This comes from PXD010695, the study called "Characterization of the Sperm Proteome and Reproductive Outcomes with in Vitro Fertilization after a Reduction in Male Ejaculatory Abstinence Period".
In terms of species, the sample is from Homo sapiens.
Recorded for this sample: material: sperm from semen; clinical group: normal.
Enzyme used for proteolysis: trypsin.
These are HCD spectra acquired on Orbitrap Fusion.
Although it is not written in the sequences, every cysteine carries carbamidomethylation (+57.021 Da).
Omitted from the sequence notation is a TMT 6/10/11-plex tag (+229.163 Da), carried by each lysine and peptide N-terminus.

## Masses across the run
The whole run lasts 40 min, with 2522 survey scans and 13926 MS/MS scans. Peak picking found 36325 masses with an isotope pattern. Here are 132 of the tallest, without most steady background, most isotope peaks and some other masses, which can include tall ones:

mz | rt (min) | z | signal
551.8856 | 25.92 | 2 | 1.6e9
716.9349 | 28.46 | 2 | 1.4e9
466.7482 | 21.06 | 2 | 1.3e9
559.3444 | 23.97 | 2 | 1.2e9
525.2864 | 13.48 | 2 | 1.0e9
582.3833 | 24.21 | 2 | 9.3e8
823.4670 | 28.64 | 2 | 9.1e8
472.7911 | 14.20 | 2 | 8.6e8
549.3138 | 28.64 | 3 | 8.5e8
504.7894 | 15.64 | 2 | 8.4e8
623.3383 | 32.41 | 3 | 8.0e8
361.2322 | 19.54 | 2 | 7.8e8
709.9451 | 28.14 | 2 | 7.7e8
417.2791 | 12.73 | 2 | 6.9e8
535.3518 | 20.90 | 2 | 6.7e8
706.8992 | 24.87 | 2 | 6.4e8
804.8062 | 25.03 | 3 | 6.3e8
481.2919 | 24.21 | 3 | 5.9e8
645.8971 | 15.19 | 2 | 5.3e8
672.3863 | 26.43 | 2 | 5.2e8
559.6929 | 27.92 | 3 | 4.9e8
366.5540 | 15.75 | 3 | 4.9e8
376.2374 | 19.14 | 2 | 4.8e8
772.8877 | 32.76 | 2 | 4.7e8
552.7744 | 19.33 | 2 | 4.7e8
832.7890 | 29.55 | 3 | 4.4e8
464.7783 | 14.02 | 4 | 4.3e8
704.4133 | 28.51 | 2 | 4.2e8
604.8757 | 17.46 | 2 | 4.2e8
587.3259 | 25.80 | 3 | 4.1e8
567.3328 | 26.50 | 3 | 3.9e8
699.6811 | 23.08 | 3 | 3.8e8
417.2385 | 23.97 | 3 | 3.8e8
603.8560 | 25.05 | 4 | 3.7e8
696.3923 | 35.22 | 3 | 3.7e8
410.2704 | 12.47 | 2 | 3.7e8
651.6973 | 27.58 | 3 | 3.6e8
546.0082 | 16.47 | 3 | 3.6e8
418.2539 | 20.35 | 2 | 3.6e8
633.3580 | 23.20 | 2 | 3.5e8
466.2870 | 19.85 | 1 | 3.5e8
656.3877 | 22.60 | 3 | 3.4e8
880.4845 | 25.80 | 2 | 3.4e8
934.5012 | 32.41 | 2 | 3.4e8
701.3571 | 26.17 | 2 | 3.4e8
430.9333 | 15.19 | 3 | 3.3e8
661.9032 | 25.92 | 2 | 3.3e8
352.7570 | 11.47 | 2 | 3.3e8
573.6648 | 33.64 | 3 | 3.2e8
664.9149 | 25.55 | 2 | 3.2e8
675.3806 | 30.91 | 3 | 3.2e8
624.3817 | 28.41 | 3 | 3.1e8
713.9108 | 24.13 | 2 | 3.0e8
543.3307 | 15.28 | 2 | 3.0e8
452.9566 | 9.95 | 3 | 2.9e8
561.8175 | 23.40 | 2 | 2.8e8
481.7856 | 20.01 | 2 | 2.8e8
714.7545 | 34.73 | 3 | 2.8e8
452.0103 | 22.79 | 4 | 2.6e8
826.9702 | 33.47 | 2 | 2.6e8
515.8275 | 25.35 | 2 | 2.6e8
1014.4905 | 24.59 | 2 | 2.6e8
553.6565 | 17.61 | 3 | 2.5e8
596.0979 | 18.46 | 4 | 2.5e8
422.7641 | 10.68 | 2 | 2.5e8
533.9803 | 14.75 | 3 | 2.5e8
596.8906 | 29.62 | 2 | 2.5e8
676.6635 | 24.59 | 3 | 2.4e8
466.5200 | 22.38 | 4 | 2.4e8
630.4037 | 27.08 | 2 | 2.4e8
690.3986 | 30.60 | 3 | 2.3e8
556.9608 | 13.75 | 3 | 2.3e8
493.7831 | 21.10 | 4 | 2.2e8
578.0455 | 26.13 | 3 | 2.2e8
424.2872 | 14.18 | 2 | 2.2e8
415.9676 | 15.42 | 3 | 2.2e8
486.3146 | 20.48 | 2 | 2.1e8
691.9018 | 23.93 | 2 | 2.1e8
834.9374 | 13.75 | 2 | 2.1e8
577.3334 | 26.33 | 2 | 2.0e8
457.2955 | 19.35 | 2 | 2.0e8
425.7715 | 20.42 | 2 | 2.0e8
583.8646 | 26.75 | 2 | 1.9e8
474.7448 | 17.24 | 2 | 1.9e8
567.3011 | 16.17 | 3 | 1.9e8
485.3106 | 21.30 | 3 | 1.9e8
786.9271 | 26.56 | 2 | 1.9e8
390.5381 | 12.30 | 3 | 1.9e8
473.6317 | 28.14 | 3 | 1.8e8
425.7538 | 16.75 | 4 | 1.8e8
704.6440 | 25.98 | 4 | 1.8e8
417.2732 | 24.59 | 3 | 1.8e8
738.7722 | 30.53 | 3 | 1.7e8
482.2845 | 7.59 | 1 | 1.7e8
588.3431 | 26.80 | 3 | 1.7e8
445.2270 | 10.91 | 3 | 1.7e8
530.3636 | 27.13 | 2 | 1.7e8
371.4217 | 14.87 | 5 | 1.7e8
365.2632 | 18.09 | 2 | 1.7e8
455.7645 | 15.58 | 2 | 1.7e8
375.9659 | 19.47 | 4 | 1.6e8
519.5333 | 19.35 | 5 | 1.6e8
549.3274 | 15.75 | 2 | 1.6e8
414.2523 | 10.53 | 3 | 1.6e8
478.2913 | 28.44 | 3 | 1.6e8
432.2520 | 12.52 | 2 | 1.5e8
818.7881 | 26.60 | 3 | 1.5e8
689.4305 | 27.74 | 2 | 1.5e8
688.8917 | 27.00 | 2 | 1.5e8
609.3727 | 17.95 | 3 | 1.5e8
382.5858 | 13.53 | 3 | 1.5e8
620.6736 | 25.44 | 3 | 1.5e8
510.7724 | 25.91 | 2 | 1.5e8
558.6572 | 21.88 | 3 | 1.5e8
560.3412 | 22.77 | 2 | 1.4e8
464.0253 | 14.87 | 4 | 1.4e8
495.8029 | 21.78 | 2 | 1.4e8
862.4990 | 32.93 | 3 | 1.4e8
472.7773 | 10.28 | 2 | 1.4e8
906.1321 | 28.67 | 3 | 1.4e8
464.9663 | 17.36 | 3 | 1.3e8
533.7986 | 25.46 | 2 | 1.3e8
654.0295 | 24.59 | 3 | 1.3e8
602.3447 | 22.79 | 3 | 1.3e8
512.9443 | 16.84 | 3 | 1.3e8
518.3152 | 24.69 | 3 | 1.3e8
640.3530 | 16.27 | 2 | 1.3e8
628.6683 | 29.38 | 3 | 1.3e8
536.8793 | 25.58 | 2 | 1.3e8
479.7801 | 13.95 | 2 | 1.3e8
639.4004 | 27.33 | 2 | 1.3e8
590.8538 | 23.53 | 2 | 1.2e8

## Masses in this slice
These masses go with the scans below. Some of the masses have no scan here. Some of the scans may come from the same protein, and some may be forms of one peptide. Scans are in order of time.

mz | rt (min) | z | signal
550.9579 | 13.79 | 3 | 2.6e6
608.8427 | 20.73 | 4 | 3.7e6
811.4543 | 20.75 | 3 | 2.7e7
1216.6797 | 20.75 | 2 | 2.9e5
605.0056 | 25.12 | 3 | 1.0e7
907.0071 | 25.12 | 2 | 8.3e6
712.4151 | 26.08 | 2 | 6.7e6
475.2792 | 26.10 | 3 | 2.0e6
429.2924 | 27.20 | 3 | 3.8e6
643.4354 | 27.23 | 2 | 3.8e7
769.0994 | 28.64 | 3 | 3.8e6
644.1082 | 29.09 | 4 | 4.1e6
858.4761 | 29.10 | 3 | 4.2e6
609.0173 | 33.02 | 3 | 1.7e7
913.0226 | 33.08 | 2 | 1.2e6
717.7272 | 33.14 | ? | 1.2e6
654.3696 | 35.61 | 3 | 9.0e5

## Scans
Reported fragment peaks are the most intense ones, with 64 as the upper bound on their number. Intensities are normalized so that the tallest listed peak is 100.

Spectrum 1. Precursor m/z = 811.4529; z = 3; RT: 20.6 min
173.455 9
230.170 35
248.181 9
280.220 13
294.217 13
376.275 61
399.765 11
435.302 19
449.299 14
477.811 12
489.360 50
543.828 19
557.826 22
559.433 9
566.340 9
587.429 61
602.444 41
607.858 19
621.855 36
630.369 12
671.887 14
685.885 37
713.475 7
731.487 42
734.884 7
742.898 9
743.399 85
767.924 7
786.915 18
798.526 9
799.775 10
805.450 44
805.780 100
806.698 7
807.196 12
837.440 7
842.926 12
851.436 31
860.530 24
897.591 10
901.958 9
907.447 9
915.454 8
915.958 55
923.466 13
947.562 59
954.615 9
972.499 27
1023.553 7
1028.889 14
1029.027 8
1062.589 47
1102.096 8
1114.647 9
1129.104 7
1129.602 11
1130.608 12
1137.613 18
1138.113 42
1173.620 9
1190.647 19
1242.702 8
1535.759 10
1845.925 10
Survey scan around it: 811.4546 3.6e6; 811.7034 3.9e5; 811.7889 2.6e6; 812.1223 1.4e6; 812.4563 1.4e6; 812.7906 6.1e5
Top hit: KPNVGCQQDSEELLK
Estimated confidence: 99%
From: Ubiquitin-like modifier-activating enzyme 6 (UBA6, A0AVT1)
Peak assignments: 230.17 whole tag, 294.22 b1++, 376.28 y1, 399.77 b3++, 449.30 b4++, 477.81 b5++, 489.36 y2, 557.83 b6++, 559.43 a1, 587.43 b1, 602.44 y3, 621.86 b7++, 685.89 b8++, 713.48 y4-H2O, 731.49 y4, 734.88 b9-NH3++, 743.40 b9++, 786.92 b10++, 798.53 b3, 805.45 prec-H2O+++, 805.78 prec-NH3+++, 842.93 b11-NH3++, 851.44 b11++, 860.53 y5, 897.59 b4, 907.45 b12-NH3++, 915.96 b12++, 923.47 y14++, 947.56 y6, 954.62 b5, 972.50 b13++, 1062.59 y7, 1114.65 b6, 1173.62 y8-NH3, 1190.65 y8, 1242.70 b7, 1535.76 y11, 1845.93 y14

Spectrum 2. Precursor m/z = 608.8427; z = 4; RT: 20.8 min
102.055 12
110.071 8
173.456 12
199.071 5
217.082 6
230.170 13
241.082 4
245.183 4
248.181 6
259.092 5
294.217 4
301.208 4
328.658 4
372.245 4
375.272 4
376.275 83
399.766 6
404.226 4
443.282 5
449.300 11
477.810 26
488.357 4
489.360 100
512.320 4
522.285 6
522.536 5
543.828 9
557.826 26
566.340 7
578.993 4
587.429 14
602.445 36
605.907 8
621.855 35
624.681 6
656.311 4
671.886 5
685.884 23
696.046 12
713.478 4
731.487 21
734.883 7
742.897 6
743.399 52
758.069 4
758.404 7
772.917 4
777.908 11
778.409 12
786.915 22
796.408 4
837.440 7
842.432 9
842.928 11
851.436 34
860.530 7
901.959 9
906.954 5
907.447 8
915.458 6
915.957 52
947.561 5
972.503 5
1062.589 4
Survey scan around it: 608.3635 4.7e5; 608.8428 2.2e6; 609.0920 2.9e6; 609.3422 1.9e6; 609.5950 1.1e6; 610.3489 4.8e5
Same neutral mass as scan 1, in a different charge state and at about the same time. The peaks in common include scan 1's b13++, y1, y2, y3, y4, y5, y6 and y7.
Top hit: KPNVGCQQDSEELLK
Estimated confidence: 99%
From: Ubiquitin-like modifier-activating enzyme 6 (UBA6, A0AVT1)
Peak assignments: 102.06 imm. E, 199.07 SE-H2O internal, 217.08 SE internal, 230.17 whole tag, 241.08 EE-H2O internal, 245.18 y2++, 259.09 EE internal, 294.22 b1++, 376.28 y1, 399.77 b3++, 449.30 b4++, 477.81 b5++, 489.36 y2, 557.83 b6++, 587.43 b1, 602.45 y3, 621.86 b7++, 685.88 b8++, 713.48 y4-H2O, 731.49 y4, 734.88 b9-NH3++, 743.40 b9++, 777.91 b10-H2O++, 778.41 b10-NH3++, 786.92 b10++, 842.43 b11-H2O++, 842.93 b11-NH3++, 851.44 b11++, 860.53 y5, 906.95 b12-H2O++, 907.45 b12-NH3++, 915.96 b12++, 947.56 y6, 972.50 b13++, 1062.59 y7

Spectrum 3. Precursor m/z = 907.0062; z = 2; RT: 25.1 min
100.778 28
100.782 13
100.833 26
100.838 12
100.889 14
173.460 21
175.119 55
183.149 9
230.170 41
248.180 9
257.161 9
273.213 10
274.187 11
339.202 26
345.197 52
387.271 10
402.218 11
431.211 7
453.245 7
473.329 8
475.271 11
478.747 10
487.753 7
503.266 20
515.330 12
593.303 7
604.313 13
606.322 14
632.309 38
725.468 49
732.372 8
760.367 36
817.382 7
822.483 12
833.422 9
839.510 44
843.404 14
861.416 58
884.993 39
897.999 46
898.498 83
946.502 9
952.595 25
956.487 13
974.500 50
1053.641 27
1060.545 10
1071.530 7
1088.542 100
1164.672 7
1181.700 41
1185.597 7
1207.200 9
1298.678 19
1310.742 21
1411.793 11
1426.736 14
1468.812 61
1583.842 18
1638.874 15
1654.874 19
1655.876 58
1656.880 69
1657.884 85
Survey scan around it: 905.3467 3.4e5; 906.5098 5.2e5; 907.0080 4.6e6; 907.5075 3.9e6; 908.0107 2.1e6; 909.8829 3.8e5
Top hit: DGTEQTINPIQIVR
Estimated confidence: 99%
From: Probable inactive serine protease 37 (PRSS37, A4D1T9)
Peak assignments: 175.12 y1, 230.17 whole tag, 257.16 y2-NH3, 274.19 y2, 339.20 PIQ internal, 345.20 b1, 387.27 y3, 402.22 b2, 453.25 NPIQ internal, 475.27 a3, 503.27 b3, 515.33 y4, 604.31 a4, 632.31 b4, 725.47 y6, 732.37 a5, 760.37 b5, 822.48 y7-NH3, 833.42 a6, 839.51 y7, 843.40 b6-H2O, 861.42 b6, 898.00 prec-H2O++, 898.50 prec-NH3++, 946.50 a7, 952.60 y8, 956.49 b7-H2O, 974.50 b7, 1053.64 y9, 1060.55 a8, 1088.54 b8, 1164.67 y10-NH3, 1181.70 y10, 1185.60 b9, 1298.68 b10, 1310.74 y11, 1411.79 y12, 1426.74 b11, 1468.81 y13

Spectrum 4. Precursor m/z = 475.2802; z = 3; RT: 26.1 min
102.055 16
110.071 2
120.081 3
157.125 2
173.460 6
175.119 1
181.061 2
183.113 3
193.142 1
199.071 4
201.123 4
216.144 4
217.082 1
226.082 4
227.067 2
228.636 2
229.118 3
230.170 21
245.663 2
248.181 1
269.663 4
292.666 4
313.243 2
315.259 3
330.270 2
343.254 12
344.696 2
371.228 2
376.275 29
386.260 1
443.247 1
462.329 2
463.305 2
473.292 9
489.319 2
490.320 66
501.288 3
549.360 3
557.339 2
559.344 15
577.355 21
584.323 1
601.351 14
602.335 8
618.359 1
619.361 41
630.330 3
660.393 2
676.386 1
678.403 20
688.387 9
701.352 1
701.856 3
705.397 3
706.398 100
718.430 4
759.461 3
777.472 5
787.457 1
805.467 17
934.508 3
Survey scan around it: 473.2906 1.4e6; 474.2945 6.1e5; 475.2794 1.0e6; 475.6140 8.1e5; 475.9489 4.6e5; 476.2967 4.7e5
Top hit: LFSEVENK
Estimated confidence: 99%
From: Insulin-degrading enzyme (IDE, P14735)
Peak assignments: 102.06 imm. E, 120.08 imm. F, 199.07 SE-H2O internal, 201.12 EV-CO internal, 217.08 SE internal, 229.12 EV internal, 230.17 whole tag, 245.66 y2++, 315.26 a1, 343.25 b1, 376.28 y1, 462.33 a2, 473.29 y2-NH3, 490.32 b2, 549.36 a3, 559.34 b3-H2O, 577.36 b3, 601.35 y3-H2O, 602.34 y3-NH3, 619.36 y3, 678.40 a4, 688.39 b4-H2O, 706.40 b4, 718.43 y4, 777.47 a5, 787.46 b5-H2O, 805.47 b5, 934.51 b6

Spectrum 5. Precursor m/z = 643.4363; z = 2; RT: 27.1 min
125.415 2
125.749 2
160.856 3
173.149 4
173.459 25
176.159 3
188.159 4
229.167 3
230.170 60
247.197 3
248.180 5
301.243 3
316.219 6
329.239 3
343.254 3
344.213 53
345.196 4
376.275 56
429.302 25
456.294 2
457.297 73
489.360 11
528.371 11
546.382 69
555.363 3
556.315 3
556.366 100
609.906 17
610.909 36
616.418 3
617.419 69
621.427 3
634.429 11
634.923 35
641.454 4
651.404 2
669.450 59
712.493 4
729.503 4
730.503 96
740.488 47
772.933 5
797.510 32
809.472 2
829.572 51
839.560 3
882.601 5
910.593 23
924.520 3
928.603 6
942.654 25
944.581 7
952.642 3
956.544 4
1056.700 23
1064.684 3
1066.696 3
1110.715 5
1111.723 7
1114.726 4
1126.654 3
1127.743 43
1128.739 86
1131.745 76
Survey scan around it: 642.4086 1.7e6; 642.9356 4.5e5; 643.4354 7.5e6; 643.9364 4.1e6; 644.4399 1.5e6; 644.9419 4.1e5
Top hit: NLVLAGIK
Estimated confidence: 99%
From: Ubiquitin-like modifier-activating enzyme 6 (UBA6, A0AVT1)
Peak assignments: 230.17 whole tag, 316.22 a1, 344.21 b1, 376.28 y1, 429.30 a2, 457.30 b2, 489.36 y2, 528.37 a3, 546.38 y3, 556.37 b3, 617.42 y4, 634.43 prec-H2O++, 634.92 prec-NH3++, 641.45 a4, 669.45 b4, 712.49 a5, 730.50 y5, 740.49 b5, 797.51 b6, 829.57 y6, 882.60 a7, 910.59 b7, 942.65 y7

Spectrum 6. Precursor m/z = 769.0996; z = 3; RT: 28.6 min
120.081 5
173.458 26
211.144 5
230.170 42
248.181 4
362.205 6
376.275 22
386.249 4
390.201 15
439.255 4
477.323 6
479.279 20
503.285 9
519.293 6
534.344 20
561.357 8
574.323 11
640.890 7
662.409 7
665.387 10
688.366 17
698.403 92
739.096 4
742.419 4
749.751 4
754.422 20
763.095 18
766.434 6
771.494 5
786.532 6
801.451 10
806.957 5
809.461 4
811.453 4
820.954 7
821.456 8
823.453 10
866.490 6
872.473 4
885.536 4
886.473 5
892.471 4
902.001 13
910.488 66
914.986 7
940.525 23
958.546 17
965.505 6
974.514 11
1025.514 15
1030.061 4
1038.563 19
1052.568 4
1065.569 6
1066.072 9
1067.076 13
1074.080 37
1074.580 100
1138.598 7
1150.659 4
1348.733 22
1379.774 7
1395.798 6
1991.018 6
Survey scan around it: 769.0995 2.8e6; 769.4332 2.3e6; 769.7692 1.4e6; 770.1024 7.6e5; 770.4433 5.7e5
Top hit: CLANLRPLLDSGTMGTK
Estimated confidence: 99%
From: Ubiquitin-like modifier-activating enzyme 6 (UBA6, A0AVT1)
Peak assignments: 211.14 PL internal, 230.17 whole tag, 362.21 a1, 376.28 y1, 390.20 b1, 439.26 PLLD internal, 477.32 y2, 479.28 b6++, 503.29 b2, 519.29 b7-NH3++, 534.34 y3, 574.32 b3, 640.89 b9++, 665.39 y4, 688.37 b4, 698.40 b10++, 763.10 prec-H2O+++, 766.43 y5, 801.45 b5, 809.46 y13++, 820.95 b13++, 821.46 b13++ M+1, 823.45 y6, 866.49 y14++, 886.47 b14++, 892.47 y7-H2O, 902.00 y15++, 910.49 y7, 914.99 b15++, 940.53 b6-NH3, 958.55 y16++, 965.51 b16++, 1025.51 y8, 1138.60 y9, 1150.66 b8-NH3, 1348.73 y11, 1395.80 b10

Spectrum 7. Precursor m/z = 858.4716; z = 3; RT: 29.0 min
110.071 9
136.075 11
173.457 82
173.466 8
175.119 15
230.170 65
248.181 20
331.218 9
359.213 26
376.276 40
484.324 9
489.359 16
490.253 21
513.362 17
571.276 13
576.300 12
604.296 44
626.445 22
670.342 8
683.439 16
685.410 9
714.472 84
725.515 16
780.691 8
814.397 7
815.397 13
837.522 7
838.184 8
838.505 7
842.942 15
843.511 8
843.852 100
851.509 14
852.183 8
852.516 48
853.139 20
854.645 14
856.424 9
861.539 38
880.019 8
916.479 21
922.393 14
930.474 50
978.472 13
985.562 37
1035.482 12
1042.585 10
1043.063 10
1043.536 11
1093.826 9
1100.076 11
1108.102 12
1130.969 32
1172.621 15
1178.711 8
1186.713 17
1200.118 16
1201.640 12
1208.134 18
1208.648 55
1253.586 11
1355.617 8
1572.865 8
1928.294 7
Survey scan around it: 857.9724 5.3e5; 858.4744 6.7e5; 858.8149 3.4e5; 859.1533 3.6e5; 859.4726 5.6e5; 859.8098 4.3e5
Top hit: EMNPNYTEFKFPQIK
Estimated confidence: 99%
From: Glycogen synthase kinase-3 beta (GSK3B, P49841) (or a close relative)
Peak assignments: 136.08 imm. Y, 230.17 whole tag, 331.22 a1, 359.21 b1, 376.28 y1, 489.36 y2, 490.25 b2, 576.30 a3, 604.30 b3, 683.44 y7++, 714.47 y4, 815.40 b5, 861.54 y5, 880.02 y10++, 930.47 b11++, 985.56 y12++, 1042.59 y13++, 1108.10 y14++, 1355.62 b9

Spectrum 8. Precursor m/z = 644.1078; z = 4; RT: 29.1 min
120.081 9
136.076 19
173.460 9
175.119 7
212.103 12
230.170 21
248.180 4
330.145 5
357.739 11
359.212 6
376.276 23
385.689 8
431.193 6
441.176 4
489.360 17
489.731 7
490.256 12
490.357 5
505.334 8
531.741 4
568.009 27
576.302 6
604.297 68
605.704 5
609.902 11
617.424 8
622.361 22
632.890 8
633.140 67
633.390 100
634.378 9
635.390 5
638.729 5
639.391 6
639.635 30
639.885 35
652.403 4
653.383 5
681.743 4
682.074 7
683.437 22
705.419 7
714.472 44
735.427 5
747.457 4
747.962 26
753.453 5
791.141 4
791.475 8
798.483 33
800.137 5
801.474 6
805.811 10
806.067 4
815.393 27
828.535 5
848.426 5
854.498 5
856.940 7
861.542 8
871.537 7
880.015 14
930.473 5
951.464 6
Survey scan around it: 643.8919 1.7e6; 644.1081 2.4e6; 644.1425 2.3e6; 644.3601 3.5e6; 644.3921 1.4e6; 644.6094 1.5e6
The same neutral mass as scan 7, in a different charge state and at about the same time. The peaks in common include that scan's b5, b11++, y1, y2, y4, y5, y7++ and y10++.
Top hit: EMNPNYTEFKFPQIK
Estimated confidence: 99%
From: Glycogen synthase kinase-3 beta (GSK3B, P49841) (or a close relative)
Peak assignments: 120.08 imm. F, 136.08 imm. Y, 212.10 NP internal, 230.17 whole tag, 357.74 y4++, 359.21 b1, 376.28 y1, 489.36 y2, 490.26 b2, 505.33 FK internal, 576.30 a3, 604.30 b3, 609.90 y6++, 617.42 y3, 634.38 EFK internal, 652.40 FKF internal, 683.44 y7++, 714.47 y4, 735.43 TEFK internal, 747.96 y8++, 798.48 y9++, 815.39 b5, 848.43 b10-NH3++, 856.94 b10++, 861.54 y5, 880.02 y10++, 930.47 b11++

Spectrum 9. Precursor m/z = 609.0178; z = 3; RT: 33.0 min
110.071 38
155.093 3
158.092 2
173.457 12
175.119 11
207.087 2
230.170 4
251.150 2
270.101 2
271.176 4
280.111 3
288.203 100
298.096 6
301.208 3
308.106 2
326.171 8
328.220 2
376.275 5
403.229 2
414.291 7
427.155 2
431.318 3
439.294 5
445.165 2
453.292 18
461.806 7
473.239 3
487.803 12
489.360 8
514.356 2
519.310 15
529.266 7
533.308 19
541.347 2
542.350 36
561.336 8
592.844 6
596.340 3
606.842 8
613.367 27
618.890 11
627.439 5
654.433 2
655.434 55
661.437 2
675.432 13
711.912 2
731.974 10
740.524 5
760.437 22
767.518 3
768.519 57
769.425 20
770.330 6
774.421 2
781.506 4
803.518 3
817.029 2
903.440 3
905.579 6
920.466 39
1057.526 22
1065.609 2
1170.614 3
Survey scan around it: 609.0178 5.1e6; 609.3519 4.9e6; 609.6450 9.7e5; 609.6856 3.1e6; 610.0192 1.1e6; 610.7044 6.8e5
Top hit: ALQLLHCFPLDIR
Estimated confidence: 99%
From: Ubiquitin-like modifier-activating enzyme 6 (UBA6, A0AVT1)
Peak assignments: 110.07 imm. H, 158.09 y1-NH3, 175.12 y1, 230.17 whole tag, 251.15 LH internal, 270.10 HC-CO internal, 271.18 y2-NH3, 280.11 CF-CO internal, 288.20 y2, 298.10 HC internal, 301.21 b1, 308.11 CF internal, 326.17 PLD internal, 403.23 y3, 414.29 b2, 445.17 HCF internal, 453.29 b6++, 473.24 FPLD internal, 514.36 a3, 529.27 y8++, 533.31 b7++, 542.35 b3, 596.34 y5-NH3, 606.84 b8++, 613.37 y5, 627.44 a4, 655.43 b4, 711.91 b10++, 740.52 a5, 760.44 y6, 768.52 b5, 769.43 b11++, 903.44 y7-NH3, 905.58 b6, 920.47 y7, 1057.53 y8, 1065.61 b7, 1170.61 y9

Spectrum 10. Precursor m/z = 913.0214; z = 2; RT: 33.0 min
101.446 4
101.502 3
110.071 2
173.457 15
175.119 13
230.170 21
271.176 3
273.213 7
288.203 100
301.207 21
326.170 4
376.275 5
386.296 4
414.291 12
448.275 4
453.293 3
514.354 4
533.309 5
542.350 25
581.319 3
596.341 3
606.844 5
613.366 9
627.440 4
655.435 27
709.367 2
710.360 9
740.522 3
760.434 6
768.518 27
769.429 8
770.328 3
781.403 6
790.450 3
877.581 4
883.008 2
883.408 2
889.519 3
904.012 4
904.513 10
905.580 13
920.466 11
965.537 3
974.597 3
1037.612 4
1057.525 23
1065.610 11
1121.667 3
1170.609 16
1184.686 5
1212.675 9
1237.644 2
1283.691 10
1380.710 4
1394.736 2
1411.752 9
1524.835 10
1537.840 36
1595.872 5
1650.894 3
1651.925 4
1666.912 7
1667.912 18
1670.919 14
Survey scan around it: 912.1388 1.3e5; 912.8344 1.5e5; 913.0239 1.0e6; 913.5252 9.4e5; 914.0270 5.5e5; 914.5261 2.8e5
The same neutral mass as scan 9, at another charge and at about the same time. Shared peaks include scan 9's b11++, y1, y2, y5, y6, y7, y8 and y9.
Top hit: ALQLLHCFPLDIR
Estimated confidence: 99%
From: Ubiquitin-like modifier-activating enzyme 6 (UBA6, A0AVT1)
Peak assignments: 110.07 imm. H, 175.12 y1, 230.17 whole tag, 271.18 y2-NH3, 273.21 a1, 288.20 y2, 301.21 b1, 326.17 PLD internal, 386.30 a2, 414.29 b2, 453.29 b6++, 514.35 a3, 533.31 b7++, 542.35 b3, 596.34 y5-NH3, 606.84 b8++, 613.37 y5, 627.44 a4, 655.44 b4, 740.52 a5, 760.43 y6, 768.52 b5, 769.43 b11++, 877.58 a6, 904.01 prec-H2O++, 904.51 prec-NH3++, 905.58 b6, 920.47 y7, 1037.61 a7, 1057.53 y8, 1065.61 b7, 1170.61 y9, 1184.69 a8, 1212.68 b8, 1283.69 y10, 1394.74 y11-NH3, 1411.75 y11, 1524.84 y12, 1537.84 b11

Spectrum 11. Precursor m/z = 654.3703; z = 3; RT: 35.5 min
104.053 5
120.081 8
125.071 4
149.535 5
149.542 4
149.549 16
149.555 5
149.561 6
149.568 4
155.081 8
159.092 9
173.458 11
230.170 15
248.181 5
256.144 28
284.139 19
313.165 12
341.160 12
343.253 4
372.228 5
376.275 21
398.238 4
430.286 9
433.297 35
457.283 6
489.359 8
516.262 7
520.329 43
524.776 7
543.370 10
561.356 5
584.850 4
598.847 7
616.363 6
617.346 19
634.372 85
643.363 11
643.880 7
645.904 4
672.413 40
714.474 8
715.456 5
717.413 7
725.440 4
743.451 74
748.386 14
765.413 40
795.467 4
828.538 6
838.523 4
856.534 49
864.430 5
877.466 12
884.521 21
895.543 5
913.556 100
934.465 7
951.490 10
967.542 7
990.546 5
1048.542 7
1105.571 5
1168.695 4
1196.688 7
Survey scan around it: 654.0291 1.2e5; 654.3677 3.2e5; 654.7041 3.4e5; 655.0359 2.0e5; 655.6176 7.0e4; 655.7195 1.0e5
Top hit: SILEALGPWMNSGK
Estimated confidence: 99%
From: Maestro heat-like repeat-containing protein family member 7 (MROH7, Q68CQ1)
Peak assignments: 104.05 imm. M, 155.08 GP internal, 159.09 imm. W, 230.17 whole tag, 256.14 PW-CO internal, 284.14 PW internal, 341.16 GPW internal, 376.28 y1, 430.29 b2, 433.30 y2, 516.26 y7-NH3++, 520.33 y3, 524.78 y7++, 543.37 b3, 616.36 y4-H2O, 617.35 y4-NH3, 634.37 y4, 672.41 b4, 715.46 a5, 725.44 b5-H2O, 743.45 b5, 748.39 y5-NH3, 765.41 y5, 828.54 a6, 838.52 b6-H2O, 856.53 b6, 895.54 b7-H2O, 913.56 b7, 934.47 y6-NH3, 951.49 y6, 1048.54 y7, 1105.57 y8, 1168.70 a9, 1196.69 b9

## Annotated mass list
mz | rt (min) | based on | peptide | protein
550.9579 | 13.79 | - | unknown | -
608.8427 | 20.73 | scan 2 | KPNVGCQQDSEELLK | UBA6
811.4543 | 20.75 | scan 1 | KPNVGCQQDSEELLK | UBA6
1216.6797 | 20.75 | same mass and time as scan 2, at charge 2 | KPNVGCQQDSEELLK | UBA6
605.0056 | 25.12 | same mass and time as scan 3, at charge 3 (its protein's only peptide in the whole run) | DGTEQTINPIQIVR | PRSS37 (rests on one peptide)
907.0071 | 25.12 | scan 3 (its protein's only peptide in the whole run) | DGTEQTINPIQIVR | PRSS37 (rests on one peptide)
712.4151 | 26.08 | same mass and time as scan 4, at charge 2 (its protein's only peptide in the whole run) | LFSEVENK | IDE (rests on one peptide)
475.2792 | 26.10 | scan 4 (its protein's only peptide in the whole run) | LFSEVENK | IDE (rests on one peptide)
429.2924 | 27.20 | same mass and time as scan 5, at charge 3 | NLVLAGIK | UBA6
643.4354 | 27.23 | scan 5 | NLVLAGIK | UBA6
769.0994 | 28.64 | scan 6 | CLANLRPLLDSGTMGTK | UBA6
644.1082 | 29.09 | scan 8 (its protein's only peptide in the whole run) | EMNPNYTEFKFPQIK | GSK3B (or a close relative) (rests on one peptide)
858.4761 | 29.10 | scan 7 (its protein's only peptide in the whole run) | EMNPNYTEFKFPQIK | GSK3B (or a close relative) (rests on one peptide)
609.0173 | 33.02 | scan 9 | ALQLLHCFPLDIR | UBA6
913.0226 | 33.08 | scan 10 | ALQLLHCFPLDIR | UBA6
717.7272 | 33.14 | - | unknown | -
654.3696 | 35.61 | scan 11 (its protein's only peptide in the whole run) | SILEALGPWMNSGK | MROH7 (rests on one peptide)

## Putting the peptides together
- Scans 1, 2, 5, 6, 9 and 10: 4 peptides of Ubiquitin-like modifier-activating enzyme 6 (UBA6, A0AVT1). These scans cover residues 79-86, 342-356, 581-597 and 715-727 of its 1052 residues.